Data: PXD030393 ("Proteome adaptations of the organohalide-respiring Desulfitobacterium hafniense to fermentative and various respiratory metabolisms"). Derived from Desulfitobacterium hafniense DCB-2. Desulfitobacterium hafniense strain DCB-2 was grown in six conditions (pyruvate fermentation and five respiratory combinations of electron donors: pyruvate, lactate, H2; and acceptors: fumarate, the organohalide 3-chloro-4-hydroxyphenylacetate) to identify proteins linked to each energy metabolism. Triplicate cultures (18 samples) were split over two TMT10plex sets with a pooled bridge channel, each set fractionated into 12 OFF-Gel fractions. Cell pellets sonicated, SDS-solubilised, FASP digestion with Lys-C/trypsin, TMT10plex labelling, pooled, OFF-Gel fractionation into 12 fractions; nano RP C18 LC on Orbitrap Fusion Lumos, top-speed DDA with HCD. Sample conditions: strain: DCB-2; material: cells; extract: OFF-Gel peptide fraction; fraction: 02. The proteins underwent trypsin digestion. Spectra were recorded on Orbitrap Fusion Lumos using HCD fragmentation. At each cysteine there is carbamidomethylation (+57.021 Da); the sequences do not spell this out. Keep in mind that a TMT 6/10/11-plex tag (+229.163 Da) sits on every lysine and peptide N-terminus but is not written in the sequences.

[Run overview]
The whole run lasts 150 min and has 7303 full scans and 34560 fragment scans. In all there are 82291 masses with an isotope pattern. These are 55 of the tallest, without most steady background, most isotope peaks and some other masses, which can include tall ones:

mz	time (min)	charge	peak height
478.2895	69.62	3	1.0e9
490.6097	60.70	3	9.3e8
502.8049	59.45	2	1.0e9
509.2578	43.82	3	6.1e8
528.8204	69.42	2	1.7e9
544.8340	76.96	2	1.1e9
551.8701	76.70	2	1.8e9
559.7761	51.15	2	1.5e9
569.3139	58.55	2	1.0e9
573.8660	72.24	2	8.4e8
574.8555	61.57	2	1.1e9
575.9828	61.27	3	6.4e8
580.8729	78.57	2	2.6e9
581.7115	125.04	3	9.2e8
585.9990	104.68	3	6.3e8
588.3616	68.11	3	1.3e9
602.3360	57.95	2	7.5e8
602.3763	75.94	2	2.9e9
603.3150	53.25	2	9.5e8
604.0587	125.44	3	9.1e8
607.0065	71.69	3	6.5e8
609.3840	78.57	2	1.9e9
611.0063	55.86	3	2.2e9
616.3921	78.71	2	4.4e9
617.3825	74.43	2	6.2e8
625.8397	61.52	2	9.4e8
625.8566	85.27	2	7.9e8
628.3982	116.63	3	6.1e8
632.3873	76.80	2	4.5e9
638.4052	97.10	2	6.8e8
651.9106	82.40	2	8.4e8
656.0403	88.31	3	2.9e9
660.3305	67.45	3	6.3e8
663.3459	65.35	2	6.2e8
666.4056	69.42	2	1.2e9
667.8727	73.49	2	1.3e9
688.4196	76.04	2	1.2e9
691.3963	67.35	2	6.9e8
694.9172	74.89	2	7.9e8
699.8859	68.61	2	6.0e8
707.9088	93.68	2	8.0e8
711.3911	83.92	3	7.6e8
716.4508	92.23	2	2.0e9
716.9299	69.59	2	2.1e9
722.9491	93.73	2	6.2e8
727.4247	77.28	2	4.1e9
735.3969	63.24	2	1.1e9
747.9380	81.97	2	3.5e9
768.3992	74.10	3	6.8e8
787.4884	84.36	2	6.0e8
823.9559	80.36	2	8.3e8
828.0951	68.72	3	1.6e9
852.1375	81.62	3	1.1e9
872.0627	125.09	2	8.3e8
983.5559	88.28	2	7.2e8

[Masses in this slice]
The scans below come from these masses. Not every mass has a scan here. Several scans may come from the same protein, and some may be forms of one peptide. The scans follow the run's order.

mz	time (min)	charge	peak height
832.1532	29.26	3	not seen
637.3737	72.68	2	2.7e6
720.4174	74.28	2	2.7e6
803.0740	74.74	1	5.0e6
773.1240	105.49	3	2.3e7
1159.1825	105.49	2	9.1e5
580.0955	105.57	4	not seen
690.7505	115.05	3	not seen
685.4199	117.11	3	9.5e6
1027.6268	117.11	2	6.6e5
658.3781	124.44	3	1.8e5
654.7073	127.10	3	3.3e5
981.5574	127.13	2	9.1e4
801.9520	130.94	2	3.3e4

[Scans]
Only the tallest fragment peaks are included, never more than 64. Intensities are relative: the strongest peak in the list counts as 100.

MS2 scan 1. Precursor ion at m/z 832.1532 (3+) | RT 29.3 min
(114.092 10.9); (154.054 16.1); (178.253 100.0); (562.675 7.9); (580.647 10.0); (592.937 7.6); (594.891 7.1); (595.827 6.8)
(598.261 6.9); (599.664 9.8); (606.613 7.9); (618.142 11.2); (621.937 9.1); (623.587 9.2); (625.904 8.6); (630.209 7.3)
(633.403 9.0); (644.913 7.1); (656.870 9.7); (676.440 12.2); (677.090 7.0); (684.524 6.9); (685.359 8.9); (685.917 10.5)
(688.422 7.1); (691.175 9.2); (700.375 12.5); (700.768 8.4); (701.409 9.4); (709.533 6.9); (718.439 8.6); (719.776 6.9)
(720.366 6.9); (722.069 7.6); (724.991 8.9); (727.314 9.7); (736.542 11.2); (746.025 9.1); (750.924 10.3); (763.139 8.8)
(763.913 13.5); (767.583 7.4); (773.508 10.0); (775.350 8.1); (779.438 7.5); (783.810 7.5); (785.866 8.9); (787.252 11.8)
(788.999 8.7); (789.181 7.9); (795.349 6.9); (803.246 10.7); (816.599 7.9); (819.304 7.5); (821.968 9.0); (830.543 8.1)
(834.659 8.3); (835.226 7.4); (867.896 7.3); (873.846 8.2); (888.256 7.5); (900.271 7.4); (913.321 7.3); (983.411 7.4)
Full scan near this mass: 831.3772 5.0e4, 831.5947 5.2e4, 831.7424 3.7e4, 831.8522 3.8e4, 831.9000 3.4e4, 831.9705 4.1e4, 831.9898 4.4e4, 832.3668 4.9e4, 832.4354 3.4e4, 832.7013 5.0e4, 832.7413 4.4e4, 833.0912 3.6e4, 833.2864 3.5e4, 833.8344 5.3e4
Candidate sequences: none found

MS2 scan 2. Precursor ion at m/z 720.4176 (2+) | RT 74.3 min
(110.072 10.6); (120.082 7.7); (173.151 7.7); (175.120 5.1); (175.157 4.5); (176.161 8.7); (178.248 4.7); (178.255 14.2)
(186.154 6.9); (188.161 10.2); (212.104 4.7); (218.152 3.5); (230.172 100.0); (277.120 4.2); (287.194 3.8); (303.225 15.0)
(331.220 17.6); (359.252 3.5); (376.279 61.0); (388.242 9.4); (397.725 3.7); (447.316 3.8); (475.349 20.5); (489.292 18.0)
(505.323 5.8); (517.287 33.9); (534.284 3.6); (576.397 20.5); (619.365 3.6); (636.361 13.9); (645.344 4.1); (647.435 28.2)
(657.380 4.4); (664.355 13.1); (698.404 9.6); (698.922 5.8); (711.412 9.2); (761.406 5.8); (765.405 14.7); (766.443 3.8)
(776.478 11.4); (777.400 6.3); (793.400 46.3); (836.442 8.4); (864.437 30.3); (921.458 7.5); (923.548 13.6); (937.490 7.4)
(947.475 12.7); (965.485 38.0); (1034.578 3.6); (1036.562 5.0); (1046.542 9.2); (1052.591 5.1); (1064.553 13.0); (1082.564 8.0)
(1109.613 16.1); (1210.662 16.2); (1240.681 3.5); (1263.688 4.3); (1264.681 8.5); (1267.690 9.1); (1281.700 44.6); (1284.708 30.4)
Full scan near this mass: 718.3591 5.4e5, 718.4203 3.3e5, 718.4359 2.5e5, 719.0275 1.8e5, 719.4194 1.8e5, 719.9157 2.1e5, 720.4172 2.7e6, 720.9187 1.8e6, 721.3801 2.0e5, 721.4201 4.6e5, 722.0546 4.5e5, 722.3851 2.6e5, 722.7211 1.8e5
Candidate sequences:
1. FTADEATVK 0.40
2. FTADEAVTK 0.05
These differ by one swap of neighbours.
Peak labels for the leading candidate:
(110.072 10.6) unassigned; (120.082 7.7) imm F; (173.151 7.7) unassigned; (175.120 5.1) unassigned; (175.157 4.5) unassigned; (176.161 8.7) unassigned; (178.248 4.7) unassigned; (178.255 14.2) unassigned
(186.154 6.9) unassigned; (188.161 10.2) unassigned; (212.104 4.7) unassigned; (218.152 3.5) unassigned; (230.172 100.0) intact tag; (277.120 4.2) unassigned; (287.194 3.8) unassigned; (303.225 15.0) unassigned
(331.220 17.6) unassigned; (359.252 3.5) y_1-NH3; (376.279 61.0) y_1; (388.242 9.4) unassigned; (397.725 3.7) unassigned; (447.316 3.8) unassigned; (475.349 20.5) y_2; (489.292 18.0) unassigned
(505.323 5.8) unassigned; (517.287 33.9) unassigned; (534.284 3.6) unassigned; (576.397 20.5) y_3; (619.365 3.6) unassigned; (636.361 13.9) a_4; (645.344 4.1) unassigned; (647.435 28.2) y_4
(657.380 4.4) unassigned; (664.355 13.1) b_4; (698.404 9.6) unassigned; (698.922 5.8) unassigned; (711.412 9.2) p-H2O 2+; (761.406 5.8) unassigned; (765.405 14.7) a_5; (766.443 3.8) unassigned
(776.478 11.4) y_5; (777.400 6.3) unassigned; (793.400 46.3) b_5; (836.442 8.4) a_6; (864.437 30.3) b_6; (921.458 7.5) unassigned; (923.548 13.6) unassigned; (937.490 7.4) a_7
(947.475 12.7) b_7-H2O; (965.485 38.0) b_7; (1034.578 3.6) unassigned; (1036.562 5.0) a_8; (1046.542 9.2) b_8-H2O; (1052.591 5.1) unassigned; (1064.553 13.0) b_8; (1082.564 8.0) unassigned
(1109.613 16.1) unassigned; (1210.662 16.2) unassigned; (1240.681 3.5) unassigned; (1263.688 4.3) unassigned; (1264.681 8.5) unassigned; (1267.690 9.1) unassigned; (1281.700 44.6) unassigned; (1284.708 30.4) unassigned

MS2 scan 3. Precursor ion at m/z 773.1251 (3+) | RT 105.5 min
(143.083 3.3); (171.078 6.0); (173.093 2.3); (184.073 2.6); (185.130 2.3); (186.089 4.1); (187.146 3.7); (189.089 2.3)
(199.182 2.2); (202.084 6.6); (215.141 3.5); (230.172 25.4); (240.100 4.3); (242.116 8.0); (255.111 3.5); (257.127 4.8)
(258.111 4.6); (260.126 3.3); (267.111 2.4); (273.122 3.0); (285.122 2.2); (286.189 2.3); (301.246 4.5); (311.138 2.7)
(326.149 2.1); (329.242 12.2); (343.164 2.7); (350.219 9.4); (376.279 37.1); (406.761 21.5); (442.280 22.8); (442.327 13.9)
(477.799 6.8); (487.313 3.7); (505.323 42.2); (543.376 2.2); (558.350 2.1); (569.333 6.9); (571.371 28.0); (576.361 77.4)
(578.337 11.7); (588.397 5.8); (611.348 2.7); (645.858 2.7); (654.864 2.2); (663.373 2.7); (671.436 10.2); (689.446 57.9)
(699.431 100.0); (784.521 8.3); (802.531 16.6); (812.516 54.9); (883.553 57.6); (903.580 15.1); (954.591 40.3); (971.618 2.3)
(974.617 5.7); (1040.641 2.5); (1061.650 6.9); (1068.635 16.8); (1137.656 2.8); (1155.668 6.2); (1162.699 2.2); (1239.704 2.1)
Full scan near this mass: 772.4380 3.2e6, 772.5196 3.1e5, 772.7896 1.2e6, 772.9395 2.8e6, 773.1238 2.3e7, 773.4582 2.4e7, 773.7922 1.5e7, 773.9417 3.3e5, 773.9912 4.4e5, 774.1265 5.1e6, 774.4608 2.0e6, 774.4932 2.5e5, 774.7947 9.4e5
Candidate sequences:
1. VIEQIAANSTSATLIAEK 0.99
Source protein: Methyl-accepting chemotaxis sensory transducer (Dhaf_3774, B8FRN0)
Peak labels:
(143.083 3.3) int AA; (171.078 6.0) int ST-H2O; (173.093 2.3) int AT; (184.073 2.6) int NS-H2O; (185.130 2.3) int IA; (186.089 4.1) int AN; (187.146 3.7) int TL-CO; (189.089 2.3) int ST
(199.182 2.2) unassigned; (202.084 6.6) int NS; (215.141 3.5) int TL; (230.172 25.4) intact tag; (240.100 4.3) int EQ-H2O; (242.116 8.0) int TSA-H2O; (255.111 3.5) int ANS-H2O; (257.127 4.8) int AAN
(258.111 4.6) int EQ; (260.126 3.3) int TSA; (267.111 2.4) unassigned; (273.122 3.0) int ANS; (285.122 2.2) unassigned; (286.189 2.3) unassigned; (301.246 4.5) a_1; (311.138 2.7) unassigned
(326.149 2.1) unassigned; (329.242 12.2) b_1; (343.164 2.7) unassigned; (350.219 9.4) unassigned; (376.279 37.1) y_1; (406.761 21.5) unassigned; (442.280 22.8) unassigned; (442.327 13.9) b_2
(477.799 6.8) unassigned; (487.313 3.7) y_2-H2O; (505.323 42.2) y_2; (543.376 2.2) a_3; (558.350 2.1) y_3-H2O; (569.333 6.9) unassigned; (571.371 28.0) b_3; (576.361 77.4) y_3
(578.337 11.7) unassigned; (588.397 5.8) unassigned; (611.348 2.7) unassigned; (645.858 2.7) unassigned; (654.864 2.2) unassigned; (663.373 2.7) unassigned; (671.436 10.2) y_4-H2O; (689.446 57.9) y_4
(699.431 100.0) b_4; (784.521 8.3) y_5-H2O; (802.531 16.6) y_5; (812.516 54.9) b_5; (883.553 57.6) b_6; (903.580 15.1) y_6; (954.591 40.3) b_7; (971.618 2.3) unassigned
(974.617 5.7) y_7; (1040.641 2.5) a_8; (1061.650 6.9) y_8; (1068.635 16.8) b_8; (1137.656 2.8) b_9-H2O; (1155.668 6.2) b_9; (1162.699 2.2) y_9; (1239.704 2.1) unassigned

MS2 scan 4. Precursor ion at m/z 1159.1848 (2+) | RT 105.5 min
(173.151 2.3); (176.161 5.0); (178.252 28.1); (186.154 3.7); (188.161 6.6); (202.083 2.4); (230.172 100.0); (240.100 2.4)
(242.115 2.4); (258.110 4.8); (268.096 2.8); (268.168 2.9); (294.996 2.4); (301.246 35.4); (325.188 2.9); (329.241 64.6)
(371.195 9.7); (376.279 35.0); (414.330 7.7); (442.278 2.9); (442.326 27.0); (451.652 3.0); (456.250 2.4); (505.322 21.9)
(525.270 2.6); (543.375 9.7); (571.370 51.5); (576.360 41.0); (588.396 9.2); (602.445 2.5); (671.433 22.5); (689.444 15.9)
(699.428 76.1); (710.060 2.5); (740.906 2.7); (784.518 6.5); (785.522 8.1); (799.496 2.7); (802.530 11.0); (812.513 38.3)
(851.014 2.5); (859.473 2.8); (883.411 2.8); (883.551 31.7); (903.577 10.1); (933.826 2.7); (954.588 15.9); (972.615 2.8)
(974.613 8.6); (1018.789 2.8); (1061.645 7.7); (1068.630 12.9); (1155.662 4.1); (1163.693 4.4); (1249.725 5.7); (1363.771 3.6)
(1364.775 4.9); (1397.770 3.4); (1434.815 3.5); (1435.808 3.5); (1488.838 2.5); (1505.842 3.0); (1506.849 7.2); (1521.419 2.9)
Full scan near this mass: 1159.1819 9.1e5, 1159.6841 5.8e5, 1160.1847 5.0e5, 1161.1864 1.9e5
The same neutral mass as scan 3, at another charge and at about the same time. Shared peaks include scan 3's y_1, y_2, y_3, y_4, y_5, y_6, y_7 and y_8.
Candidate sequences:
1. VIEQIAANSTSATLIAEK 0.99
Source protein: Methyl-accepting chemotaxis sensory transducer (Dhaf_3774, B8FRN0)
Peak labels:
(173.151 2.3) unassigned; (176.161 5.0) unassigned; (178.252 28.1) unassigned; (186.154 3.7) unassigned; (188.161 6.6) unassigned; (202.083 2.4) int NS; (230.172 100.0) intact tag; (240.100 2.4) int EQ-H2O
(242.115 2.4) unassigned; (258.110 4.8) int EQ; (268.096 2.8) unassigned; (268.168 2.9) unassigned; (294.996 2.4) unassigned; (301.246 35.4) a_1; (325.188 2.9) unassigned; (329.241 64.6) b_1
(371.195 9.7) int IEQ; (376.279 35.0) y_1; (414.330 7.7) a_2; (442.278 2.9) unassigned; (442.326 27.0) b_2; (451.652 3.0) unassigned; (456.250 2.4) unassigned; (505.322 21.9) y_2
(525.270 2.6) unassigned; (543.375 9.7) a_3; (571.370 51.5) b_3; (576.360 41.0) y_3; (588.396 9.2) unassigned; (602.445 2.5) unassigned; (671.433 22.5) y_4-H2O; (689.444 15.9) y_4
(699.428 76.1) b_4; (710.060 2.5) unassigned; (740.906 2.7) unassigned; (784.518 6.5) y_5-H2O; (785.522 8.1) unassigned; (799.496 2.7) unassigned; (802.530 11.0) y_5; (812.513 38.3) b_5
(851.014 2.5) unassigned; (859.473 2.8) unassigned; (883.411 2.8) unassigned; (883.551 31.7) b_6; (903.577 10.1) y_6; (933.826 2.7) unassigned; (954.588 15.9) b_7; (972.615 2.8) unassigned
(974.613 8.6) y_7; (1018.789 2.8) unassigned; (1061.645 7.7) y_8; (1068.630 12.9) b_8; (1155.662 4.1) b_9; (1163.693 4.4) unassigned; (1249.725 5.7) y_10; (1363.771 3.6) y_11
(1364.775 4.9) y_11 13C; (1397.770 3.4) unassigned; (1434.815 3.5) y_12; (1435.808 3.5) y_12 13C; (1488.838 2.5) unassigned; (1505.842 3.0) y_13; (1506.849 7.2) unassigned; (1521.419 2.9) unassigned

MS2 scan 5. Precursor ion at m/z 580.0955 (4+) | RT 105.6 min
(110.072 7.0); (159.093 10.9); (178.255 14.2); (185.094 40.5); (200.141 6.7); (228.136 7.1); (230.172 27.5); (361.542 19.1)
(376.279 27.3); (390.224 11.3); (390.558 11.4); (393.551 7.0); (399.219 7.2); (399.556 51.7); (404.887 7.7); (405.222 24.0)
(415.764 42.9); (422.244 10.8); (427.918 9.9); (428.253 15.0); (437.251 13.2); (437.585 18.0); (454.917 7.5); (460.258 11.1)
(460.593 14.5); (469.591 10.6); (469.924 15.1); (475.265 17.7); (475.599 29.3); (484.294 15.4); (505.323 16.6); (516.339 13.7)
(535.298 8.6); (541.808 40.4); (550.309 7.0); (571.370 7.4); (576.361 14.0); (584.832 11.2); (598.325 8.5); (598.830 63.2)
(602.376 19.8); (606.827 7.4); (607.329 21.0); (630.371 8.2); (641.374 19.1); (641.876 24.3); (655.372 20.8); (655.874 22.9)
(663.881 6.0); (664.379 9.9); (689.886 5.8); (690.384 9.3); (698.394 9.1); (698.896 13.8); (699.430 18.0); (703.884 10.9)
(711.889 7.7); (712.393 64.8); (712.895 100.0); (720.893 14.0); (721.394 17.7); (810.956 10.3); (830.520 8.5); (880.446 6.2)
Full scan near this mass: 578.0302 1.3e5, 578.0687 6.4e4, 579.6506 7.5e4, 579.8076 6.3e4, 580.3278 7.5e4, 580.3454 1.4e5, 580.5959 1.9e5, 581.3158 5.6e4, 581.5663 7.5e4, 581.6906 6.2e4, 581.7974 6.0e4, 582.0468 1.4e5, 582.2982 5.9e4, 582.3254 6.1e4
The same neutral mass as scan 3, in a different charge state and at about the same time. Shared peaks include that scan's b_3, b_4, y_1, y_2 and y_3.
Candidate sequences:
1. VIEQIAANSTSATLIAEK 0.90
Source protein: Methyl-accepting chemotaxis sensory transducer (Dhaf_3774, B8FRN0)
Peak labels:
(110.072 7.0) unassigned; (159.093 10.9) unassigned; (178.255 14.2) unassigned; (185.094 40.5) unassigned; (200.141 6.7) unassigned; (228.136 7.1) unassigned; (230.172 27.5) intact tag; (361.542 19.1) unassigned
(376.279 27.3) y_1; (390.224 11.3) unassigned; (390.558 11.4) unassigned; (393.551 7.0) unassigned; (399.219 7.2) unassigned; (399.556 51.7) unassigned; (404.887 7.7) unassigned; (405.222 24.0) unassigned
(415.764 42.9) unassigned; (422.244 10.8) unassigned; (427.918 9.9) unassigned; (428.253 15.0) unassigned; (437.251 13.2) unassigned; (437.585 18.0) unassigned; (454.917 7.5) unassigned; (460.258 11.1) unassigned
(460.593 14.5) unassigned; (469.591 10.6) unassigned; (469.924 15.1) unassigned; (475.265 17.7) unassigned; (475.599 29.3) unassigned; (484.294 15.4) unassigned; (505.323 16.6) y_2; (516.339 13.7) unassigned
(535.298 8.6) unassigned; (541.808 40.4) unassigned; (550.309 7.0) unassigned; (571.370 7.4) b_3; (576.361 14.0) y_3; (584.832 11.2) unassigned; (598.325 8.5) unassigned; (598.830 63.2) unassigned
(602.376 19.8) unassigned; (606.827 7.4) unassigned; (607.329 21.0) unassigned; (630.371 8.2) unassigned; (641.374 19.1) unassigned; (641.876 24.3) unassigned; (655.372 20.8) unassigned; (655.874 22.9) unassigned
(663.881 6.0) unassigned; (664.379 9.9) unassigned; (689.886 5.8) unassigned; (690.384 9.3) unassigned; (698.394 9.1) unassigned; (698.896 13.8) unassigned; (699.430 18.0) b_4; (703.884 10.9) unassigned
(711.889 7.7) unassigned; (712.393 64.8) unassigned; (712.895 100.0) unassigned; (720.893 14.0) unassigned; (721.394 17.7) unassigned; (810.956 10.3) unassigned; (830.520 8.5) unassigned; (880.446 6.2) unassigned

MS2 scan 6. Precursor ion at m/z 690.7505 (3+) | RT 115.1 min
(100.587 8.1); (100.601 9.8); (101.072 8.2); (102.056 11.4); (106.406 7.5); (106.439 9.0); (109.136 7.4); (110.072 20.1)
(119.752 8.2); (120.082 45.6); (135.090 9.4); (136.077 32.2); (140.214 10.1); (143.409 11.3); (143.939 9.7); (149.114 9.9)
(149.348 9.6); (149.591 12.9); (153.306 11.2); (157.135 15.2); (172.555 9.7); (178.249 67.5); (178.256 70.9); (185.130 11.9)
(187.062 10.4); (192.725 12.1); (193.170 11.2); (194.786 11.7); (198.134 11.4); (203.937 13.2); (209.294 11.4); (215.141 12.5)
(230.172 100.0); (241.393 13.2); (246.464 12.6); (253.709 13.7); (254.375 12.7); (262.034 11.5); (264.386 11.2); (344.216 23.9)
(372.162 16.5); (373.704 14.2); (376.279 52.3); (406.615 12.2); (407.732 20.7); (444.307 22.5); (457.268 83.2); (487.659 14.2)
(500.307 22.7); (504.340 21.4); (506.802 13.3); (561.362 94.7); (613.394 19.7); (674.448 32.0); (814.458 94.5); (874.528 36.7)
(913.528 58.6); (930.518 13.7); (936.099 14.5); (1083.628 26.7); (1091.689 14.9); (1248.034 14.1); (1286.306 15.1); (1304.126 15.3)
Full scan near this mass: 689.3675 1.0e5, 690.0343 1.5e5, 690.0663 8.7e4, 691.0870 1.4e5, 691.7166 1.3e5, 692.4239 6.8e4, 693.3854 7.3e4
Candidate sequences:
1. TLP(ox)EQVVALAELGQK 0.70
Source protein: Orotidine 5'-phosphate decarboxylase (pyrF, B8FT07), if the peptide is right
Peak labels:
(100.587 8.1) unassigned; (100.601 9.8) unassigned; (101.072 8.2) imm Q; (102.056 11.4) imm E; (106.406 7.5) unassigned; (106.439 9.0) unassigned; (109.136 7.4) unassigned; (110.072 20.1) unassigned
(119.752 8.2) unassigned; (120.082 45.6) unassigned; (135.090 9.4) unassigned; (136.077 32.2) unassigned; (140.214 10.1) unassigned; (143.409 11.3) unassigned; (143.939 9.7) unassigned; (149.114 9.9) unassigned
(149.348 9.6) unassigned; (149.591 12.9) unassigned; (153.306 11.2) unassigned; (157.135 15.2) unassigned; (172.555 9.7) unassigned; (178.249 67.5) unassigned; (178.256 70.9) unassigned; (185.130 11.9) unassigned
(187.062 10.4) unassigned; (192.725 12.1) unassigned; (193.170 11.2) unassigned; (194.786 11.7) unassigned; (198.134 11.4) unassigned; (203.937 13.2) unassigned; (209.294 11.4) unassigned; (215.141 12.5) unassigned
(230.172 100.0) intact tag; (241.393 13.2) unassigned; (246.464 12.6) unassigned; (253.709 13.7) unassigned; (254.375 12.7) unassigned; (262.034 11.5) unassigned; (264.386 11.2) unassigned; (344.216 23.9) unassigned
(372.162 16.5) unassigned; (373.704 14.2) unassigned; (376.279 52.3) y_1; (406.615 12.2) unassigned; (407.732 20.7) unassigned; (444.307 22.5) b_2; (457.268 83.2) unassigned; (487.659 14.2) unassigned
(500.307 22.7) unassigned; (504.340 21.4) y_2; (506.802 13.3) unassigned; (561.362 94.7) y_3; (613.394 19.7) unassigned; (674.448 32.0) y_4; (814.458 94.5) b_5; (874.528 36.7) y_6
(913.528 58.6) b_6; (930.518 13.7) unassigned; (936.099 14.5) unassigned; (1083.628 26.7) b_8; (1091.689 14.9) unassigned; (1248.034 14.1) unassigned; (1286.306 15.1) unassigned; (1304.126 15.3) unassigned

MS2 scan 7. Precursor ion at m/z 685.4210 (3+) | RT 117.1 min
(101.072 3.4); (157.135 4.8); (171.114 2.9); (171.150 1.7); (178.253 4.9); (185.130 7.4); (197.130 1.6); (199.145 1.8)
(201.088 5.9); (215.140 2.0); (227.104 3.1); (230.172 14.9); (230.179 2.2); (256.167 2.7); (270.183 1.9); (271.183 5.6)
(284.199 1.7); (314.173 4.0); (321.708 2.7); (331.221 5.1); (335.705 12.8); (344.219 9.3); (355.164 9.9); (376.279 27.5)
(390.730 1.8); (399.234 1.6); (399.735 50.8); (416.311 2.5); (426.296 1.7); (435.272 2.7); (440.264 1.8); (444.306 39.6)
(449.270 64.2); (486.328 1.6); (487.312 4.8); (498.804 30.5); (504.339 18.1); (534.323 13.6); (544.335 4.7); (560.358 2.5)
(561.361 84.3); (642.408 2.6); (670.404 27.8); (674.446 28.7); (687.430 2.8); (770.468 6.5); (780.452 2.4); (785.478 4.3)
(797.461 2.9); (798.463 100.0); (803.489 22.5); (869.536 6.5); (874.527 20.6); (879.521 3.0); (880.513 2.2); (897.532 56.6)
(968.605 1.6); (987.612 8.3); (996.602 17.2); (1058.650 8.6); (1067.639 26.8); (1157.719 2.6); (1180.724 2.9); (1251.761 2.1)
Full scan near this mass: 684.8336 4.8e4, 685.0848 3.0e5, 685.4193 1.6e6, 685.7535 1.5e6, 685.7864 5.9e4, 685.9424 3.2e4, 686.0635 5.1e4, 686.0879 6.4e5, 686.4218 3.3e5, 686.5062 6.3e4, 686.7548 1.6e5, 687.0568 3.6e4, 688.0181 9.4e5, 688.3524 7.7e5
Candidate sequences:
1. TLPEQVVALAELGQK 0.99
Source protein: Orotidine 5'-phosphate decarboxylase (pyrF, B8FT07)
Peak labels:
(101.072 3.4) imm Q; (157.135 4.8) int AL-CO; (171.114 2.9) int VA; (171.150 1.7) int VV-CO; (178.253 4.9) unassigned; (185.130 7.4) int AL; (197.130 1.6) unassigned; (199.145 1.8) int VV
(201.088 5.9) int AE; (215.140 2.0) unassigned; (227.104 3.1) int PE; (230.172 14.9) intact tag; (230.179 2.2) unassigned; (256.167 2.7) int ALA; (270.183 1.9) int VVA; (271.183 5.6) unassigned
(284.199 1.7) int VAL; (314.173 4.0) int LAE; (321.708 2.7) unassigned; (331.221 5.1) b_1; (335.705 12.8) unassigned; (344.219 9.3) unassigned; (355.164 9.9) int PEQ; (376.279 27.5) y_1
(390.730 1.8) unassigned; (399.234 1.6) unassigned; (399.735 50.8) unassigned; (416.311 2.5) a_2; (426.296 1.7) b_2-H2O; (435.272 2.7) unassigned; (440.264 1.8) unassigned; (444.306 39.6) b_2
(449.270 64.2) unassigned; (486.328 1.6) y_2-H2O; (487.312 4.8) y_2-NH3; (498.804 30.5) unassigned; (504.339 18.1) y_2; (534.323 13.6) unassigned; (544.335 4.7) y_3-NH3; (560.358 2.5) unassigned
(561.361 84.3) y_3; (642.408 2.6) a_4; (670.404 27.8) b_4; (674.446 28.7) y_4; (687.430 2.8) unassigned; (770.468 6.5) a_5; (780.452 2.4) b_5-H2O; (785.478 4.3) y_5-H2O
(797.461 2.9) y_13-NH3 2+; (798.463 100.0) b_5; (803.489 22.5) y_5; (869.536 6.5) a_6; (874.527 20.6) y_6; (879.521 3.0) b_6-H2O; (880.513 2.2) b_6-NH3; (897.532 56.6) b_6
(968.605 1.6) a_7; (987.612 8.3) y_7; (996.602 17.2) b_7; (1058.650 8.6) y_8; (1067.639 26.8) b_8; (1157.719 2.6) y_9; (1180.724 2.9) b_9; (1251.761 2.1) b_10

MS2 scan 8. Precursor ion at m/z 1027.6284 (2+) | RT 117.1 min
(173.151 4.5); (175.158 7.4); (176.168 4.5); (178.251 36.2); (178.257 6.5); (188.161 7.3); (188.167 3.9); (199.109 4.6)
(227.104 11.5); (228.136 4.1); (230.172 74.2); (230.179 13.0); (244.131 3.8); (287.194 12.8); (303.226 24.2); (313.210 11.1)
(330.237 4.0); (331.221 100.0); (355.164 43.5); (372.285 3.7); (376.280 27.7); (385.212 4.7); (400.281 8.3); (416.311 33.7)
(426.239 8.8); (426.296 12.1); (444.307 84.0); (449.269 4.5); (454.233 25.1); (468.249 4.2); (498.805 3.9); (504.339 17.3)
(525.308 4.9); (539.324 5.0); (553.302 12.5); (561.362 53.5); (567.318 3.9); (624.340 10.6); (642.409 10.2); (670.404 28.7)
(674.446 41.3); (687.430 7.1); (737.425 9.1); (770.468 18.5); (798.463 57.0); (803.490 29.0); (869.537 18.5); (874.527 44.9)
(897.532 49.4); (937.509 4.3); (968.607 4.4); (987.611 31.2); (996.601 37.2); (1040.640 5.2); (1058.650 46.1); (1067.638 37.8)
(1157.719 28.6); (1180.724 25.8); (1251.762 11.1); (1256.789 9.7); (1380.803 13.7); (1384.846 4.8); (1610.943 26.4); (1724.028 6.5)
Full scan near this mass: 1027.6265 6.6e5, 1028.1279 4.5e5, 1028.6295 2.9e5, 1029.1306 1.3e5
The same neutral mass as scan 7, at another charge and at about the same time. The peaks in common include scan 7's y_2, y_3, y_4, y_5, y_6, y_7, y_8 and y_9.
Candidate sequences:
1. TLPEQVVALAELGQK 0.99
Source protein: Orotidine 5'-phosphate decarboxylase (pyrF, B8FT07)
Peak labels:
(173.151 4.5) unassigned; (175.158 7.4) unassigned; (176.168 4.5) unassigned; (178.251 36.2) unassigned; (178.257 6.5) unassigned; (188.161 7.3) unassigned; (188.167 3.9) unassigned; (199.109 4.6) int PE-CO
(227.104 11.5) int PE; (228.136 4.1) int QV; (230.172 74.2) intact tag; (230.179 13.0) unassigned; (244.131 3.8) unassigned; (287.194 12.8) unassigned; (303.226 24.2) a_1; (313.210 11.1) unassigned
(330.237 4.0) unassigned; (331.221 100.0) b_1; (355.164 43.5) int PEQ; (372.285 3.7) unassigned; (376.280 27.7) y_1; (385.212 4.7) int ALAE; (400.281 8.3) unassigned; (416.311 33.7) a_2
(426.239 8.8) unassigned; (426.296 12.1) b_2-H2O; (444.307 84.0) b_2; (449.269 4.5) unassigned; (454.233 25.1) int PEQV; (468.249 4.2) int LPEQ; (498.805 3.9) unassigned; (504.339 17.3) y_2
(525.308 4.9) unassigned; (539.324 5.0) unassigned; (553.302 12.5) int PEQVV; (561.362 53.5) y_3; (567.318 3.9) unassigned; (624.340 10.6) int PEQVVA; (642.409 10.2) a_4; (670.404 28.7) b_4
(674.446 41.3) y_4; (687.430 7.1) unassigned; (737.425 9.1) unassigned; (770.468 18.5) a_5; (798.463 57.0) b_5; (803.490 29.0) y_5; (869.537 18.5) a_6; (874.527 44.9) y_6
(897.532 49.4) b_6; (937.509 4.3) unassigned; (968.607 4.4) a_7; (987.611 31.2) y_7; (996.601 37.2) b_7; (1040.640 5.2) y_8-H2O; (1058.650 46.1) y_8; (1067.638 37.8) b_8
(1157.719 28.6) y_9; (1180.724 25.8) b_9; (1251.762 11.1) b_10; (1256.789 9.7) y_10; (1380.803 13.7) b_11; (1384.846 4.8) y_11; (1610.943 26.4) y_13; (1724.028 6.5) y_14

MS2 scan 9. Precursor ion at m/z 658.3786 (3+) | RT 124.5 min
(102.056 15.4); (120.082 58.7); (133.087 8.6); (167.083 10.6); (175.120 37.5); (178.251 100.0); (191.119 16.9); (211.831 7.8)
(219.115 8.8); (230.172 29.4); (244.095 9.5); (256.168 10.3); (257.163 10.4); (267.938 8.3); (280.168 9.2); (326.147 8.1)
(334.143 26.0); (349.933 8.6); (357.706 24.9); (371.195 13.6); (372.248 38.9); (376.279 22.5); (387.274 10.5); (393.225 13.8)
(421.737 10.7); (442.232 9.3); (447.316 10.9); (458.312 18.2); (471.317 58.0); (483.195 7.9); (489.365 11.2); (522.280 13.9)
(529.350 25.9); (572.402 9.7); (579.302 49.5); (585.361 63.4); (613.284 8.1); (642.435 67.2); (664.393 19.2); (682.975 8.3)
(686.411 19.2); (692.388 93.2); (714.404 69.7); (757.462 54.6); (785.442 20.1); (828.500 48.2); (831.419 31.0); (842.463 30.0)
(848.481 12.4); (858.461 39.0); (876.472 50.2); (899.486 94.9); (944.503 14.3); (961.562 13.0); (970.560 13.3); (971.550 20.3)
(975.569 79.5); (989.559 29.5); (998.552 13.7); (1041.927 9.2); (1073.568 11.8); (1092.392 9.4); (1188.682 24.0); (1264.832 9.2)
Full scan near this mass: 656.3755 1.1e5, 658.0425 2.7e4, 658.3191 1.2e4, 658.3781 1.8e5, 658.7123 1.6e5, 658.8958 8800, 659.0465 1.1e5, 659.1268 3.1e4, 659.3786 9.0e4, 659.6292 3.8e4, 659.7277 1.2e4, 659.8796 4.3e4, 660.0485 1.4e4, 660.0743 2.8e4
Candidate sequences:
1. AAVNEAGGVFADIAALVR 0.99
Source protein: Methyl-accepting chemotaxis sensory transducer (Dhaf_3774, B8FRN0)
Peak labels:
(102.056 15.4) imm E; (120.082 58.7) imm F; (133.087 8.6) unassigned; (167.083 10.6) unassigned; (175.120 37.5) y_1; (178.251 100.0) unassigned; (191.119 16.9) int FA-CO; (211.831 7.8) unassigned
(219.115 8.8) int FA; (230.172 29.4) intact tag; (244.095 9.5) int NE; (256.168 10.3) int IAA; (257.163 10.4) y_2-NH3; (267.938 8.3) unassigned; (280.168 9.2) unassigned; (326.147 8.1) unassigned
(334.143 26.0) int FAD; (349.933 8.6) unassigned; (357.706 24.9) unassigned; (371.195 13.6) int ADIA; (372.248 38.9) b_2; (376.279 22.5) unassigned; (387.274 10.5) y_3; (393.225 13.8) unassigned
(421.737 10.7) unassigned; (442.232 9.3) unassigned; (447.316 10.9) unassigned; (458.312 18.2) y_4; (471.317 58.0) b_3; (483.195 7.9) unassigned; (489.365 11.2) unassigned; (522.280 13.9) unassigned
(529.350 25.9) y_5; (572.402 9.7) unassigned; (579.302 49.5) unassigned; (585.361 63.4) b_4; (613.284 8.1) unassigned; (642.435 67.2) y_6; (664.393 19.2) unassigned; (682.975 8.3) unassigned
(686.411 19.2) a_5; (692.388 93.2) unassigned; (714.404 69.7) b_5; (757.462 54.6) y_7; (785.442 20.1) b_6; (828.500 48.2) y_8; (831.419 31.0) unassigned; (842.463 30.0) b_7
(848.481 12.4) unassigned; (858.461 39.0) unassigned; (876.472 50.2) unassigned; (899.486 94.9) b_8; (944.503 14.3) unassigned; (961.562 13.0) unassigned; (970.560 13.3) a_9; (971.550 20.3) unassigned
(975.569 79.5) y_9; (989.559 29.5) unassigned; (998.552 13.7) b_9; (1041.927 9.2) unassigned; (1073.568 11.8) unassigned; (1092.392 9.4) unassigned; (1188.682 24.0) y_12; (1264.832 9.2) unassigned

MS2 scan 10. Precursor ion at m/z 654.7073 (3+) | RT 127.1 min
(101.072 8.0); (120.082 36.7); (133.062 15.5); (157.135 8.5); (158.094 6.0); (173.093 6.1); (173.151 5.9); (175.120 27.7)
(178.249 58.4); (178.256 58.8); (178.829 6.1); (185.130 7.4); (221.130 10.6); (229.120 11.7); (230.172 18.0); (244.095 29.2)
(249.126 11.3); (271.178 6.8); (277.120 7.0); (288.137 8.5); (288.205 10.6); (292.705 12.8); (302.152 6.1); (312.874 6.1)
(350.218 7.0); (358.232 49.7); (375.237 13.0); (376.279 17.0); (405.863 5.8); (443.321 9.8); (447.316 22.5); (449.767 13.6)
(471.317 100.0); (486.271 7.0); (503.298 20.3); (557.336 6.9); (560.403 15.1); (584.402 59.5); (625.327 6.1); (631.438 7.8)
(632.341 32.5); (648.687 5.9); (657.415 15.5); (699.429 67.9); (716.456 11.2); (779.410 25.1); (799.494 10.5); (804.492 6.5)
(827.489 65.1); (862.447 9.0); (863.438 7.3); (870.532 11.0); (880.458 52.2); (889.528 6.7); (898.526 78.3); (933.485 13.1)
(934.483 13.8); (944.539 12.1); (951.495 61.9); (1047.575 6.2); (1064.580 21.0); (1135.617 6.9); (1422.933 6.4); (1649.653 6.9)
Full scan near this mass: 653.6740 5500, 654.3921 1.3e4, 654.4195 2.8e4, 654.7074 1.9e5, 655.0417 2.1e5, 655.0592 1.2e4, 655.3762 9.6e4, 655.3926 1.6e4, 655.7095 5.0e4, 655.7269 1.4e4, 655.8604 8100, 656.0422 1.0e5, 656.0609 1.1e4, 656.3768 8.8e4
Candidate sequences:
1. QIIDQALATFEQSLR 0.99
Source protein: Methyl-accepting chemotaxis sensory transducer (Dhaf_3774, B8FRN0)
Peak labels:
(101.072 8.0) imm Q; (120.082 36.7) imm F; (133.062 15.5) unassigned; (157.135 8.5) int AL-CO; (158.094 6.0) y_1-NH3; (173.093 6.1) int AT; (173.151 5.9) unassigned; (175.120 27.7) y_1
(178.249 58.4) unassigned; (178.256 58.8) unassigned; (178.829 6.1) unassigned; (185.130 7.4) int AL; (221.130 10.6) int TF-CO; (229.120 11.7) int ID; (230.172 18.0) intact tag; (244.095 29.2) int DQ
(249.126 11.3) int TF; (271.178 6.8) y_2-NH3; (277.120 7.0) int FE; (288.137 8.5) unassigned; (288.205 10.6) y_2; (292.705 12.8) unassigned; (302.152 6.1) unassigned; (312.874 6.1) unassigned
(350.218 7.0) unassigned; (358.232 49.7) b_1; (375.237 13.0) y_3; (376.279 17.0) unassigned; (405.863 5.8) unassigned; (443.321 9.8) a_2; (447.316 22.5) unassigned; (449.767 13.6) unassigned
(471.317 100.0) b_2; (486.271 7.0) y_4-NH3; (503.298 20.3) y_4; (557.336 6.9) unassigned; (560.403 15.1) unassigned; (584.402 59.5) b_3; (625.327 6.1) unassigned; (631.438 7.8) unassigned
(632.341 32.5) y_5; (648.687 5.9) unassigned; (657.415 15.5) unassigned; (699.429 67.9) b_4; (716.456 11.2) unassigned; (779.410 25.1) y_6; (799.494 10.5) a_5; (804.492 6.5) unassigned
(827.489 65.1) b_5; (862.447 9.0) y_7-H2O; (863.438 7.3) y_7-NH3; (870.532 11.0) a_6; (880.458 52.2) y_7; (889.528 6.7) unassigned; (898.526 78.3) b_6; (933.485 13.1) y_8-H2O
(934.483 13.8) y_8-H2O 13C; (944.539 12.1) unassigned; (951.495 61.9) y_8; (1047.575 6.2) unassigned; (1064.580 21.0) y_9; (1135.617 6.9) y_10; (1422.933 6.4) unassigned; (1649.653 6.9) unassigned

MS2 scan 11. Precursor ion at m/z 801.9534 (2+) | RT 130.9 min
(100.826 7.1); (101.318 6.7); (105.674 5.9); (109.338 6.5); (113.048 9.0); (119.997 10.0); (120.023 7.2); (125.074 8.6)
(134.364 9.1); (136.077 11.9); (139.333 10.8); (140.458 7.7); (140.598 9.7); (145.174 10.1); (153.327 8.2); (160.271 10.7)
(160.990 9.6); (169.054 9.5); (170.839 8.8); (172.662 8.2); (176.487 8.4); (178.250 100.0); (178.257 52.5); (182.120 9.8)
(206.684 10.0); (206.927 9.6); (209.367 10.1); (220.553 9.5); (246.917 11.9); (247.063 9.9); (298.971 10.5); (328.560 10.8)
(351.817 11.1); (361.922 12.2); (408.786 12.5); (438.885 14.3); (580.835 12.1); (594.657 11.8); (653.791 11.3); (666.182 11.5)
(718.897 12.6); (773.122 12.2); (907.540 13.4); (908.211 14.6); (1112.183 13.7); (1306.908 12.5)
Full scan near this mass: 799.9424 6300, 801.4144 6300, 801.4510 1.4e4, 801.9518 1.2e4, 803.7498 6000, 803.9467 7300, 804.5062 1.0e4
Candidate sequences: unassigned

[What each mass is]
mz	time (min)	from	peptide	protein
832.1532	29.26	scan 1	not assigned	-
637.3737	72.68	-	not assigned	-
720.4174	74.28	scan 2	FTADEATVK (only a guess)	-
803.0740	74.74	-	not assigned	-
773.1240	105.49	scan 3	VIEQIAANSTSATLIAEK	Methyl-accepting chemotaxis sensory transducer (B8FRN0)
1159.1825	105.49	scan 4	VIEQIAANSTSATLIAEK	Methyl-accepting chemotaxis sensory transducer (B8FRN0)
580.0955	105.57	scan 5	VIEQIAANSTSATLIAEK	Methyl-accepting chemotaxis sensory transducer (B8FRN0)
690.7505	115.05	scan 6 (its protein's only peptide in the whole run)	TLP(ox)EQVVALAELGQK (uncertain)	pyrF, if the peptide is right (rests on one peptide)
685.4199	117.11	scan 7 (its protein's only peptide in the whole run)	TLPEQVVALAELGQK	pyrF (rests on one peptide)
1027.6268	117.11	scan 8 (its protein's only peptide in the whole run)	TLPEQVVALAELGQK	pyrF (rests on one peptide)
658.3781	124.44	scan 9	AAVNEAGGVFADIAALVR	Methyl-accepting chemotaxis sensory transducer (B8FRN0)
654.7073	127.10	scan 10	QIIDQALATFEQSLR	Methyl-accepting chemotaxis sensory transducer (B8FRN0)
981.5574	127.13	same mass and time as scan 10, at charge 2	QIIDQALATFEQSLR	Methyl-accepting chemotaxis sensory transducer (B8FRN0)
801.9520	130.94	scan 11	not assigned	-

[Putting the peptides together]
- Scans 3, 4, 5, 9 and 10: 3 peptides of Methyl-accepting chemotaxis sensory transducer (Dhaf_3774, B8FRN0). These scans cover residues 94-108, 329-346 and 475-492 of its 574 residues.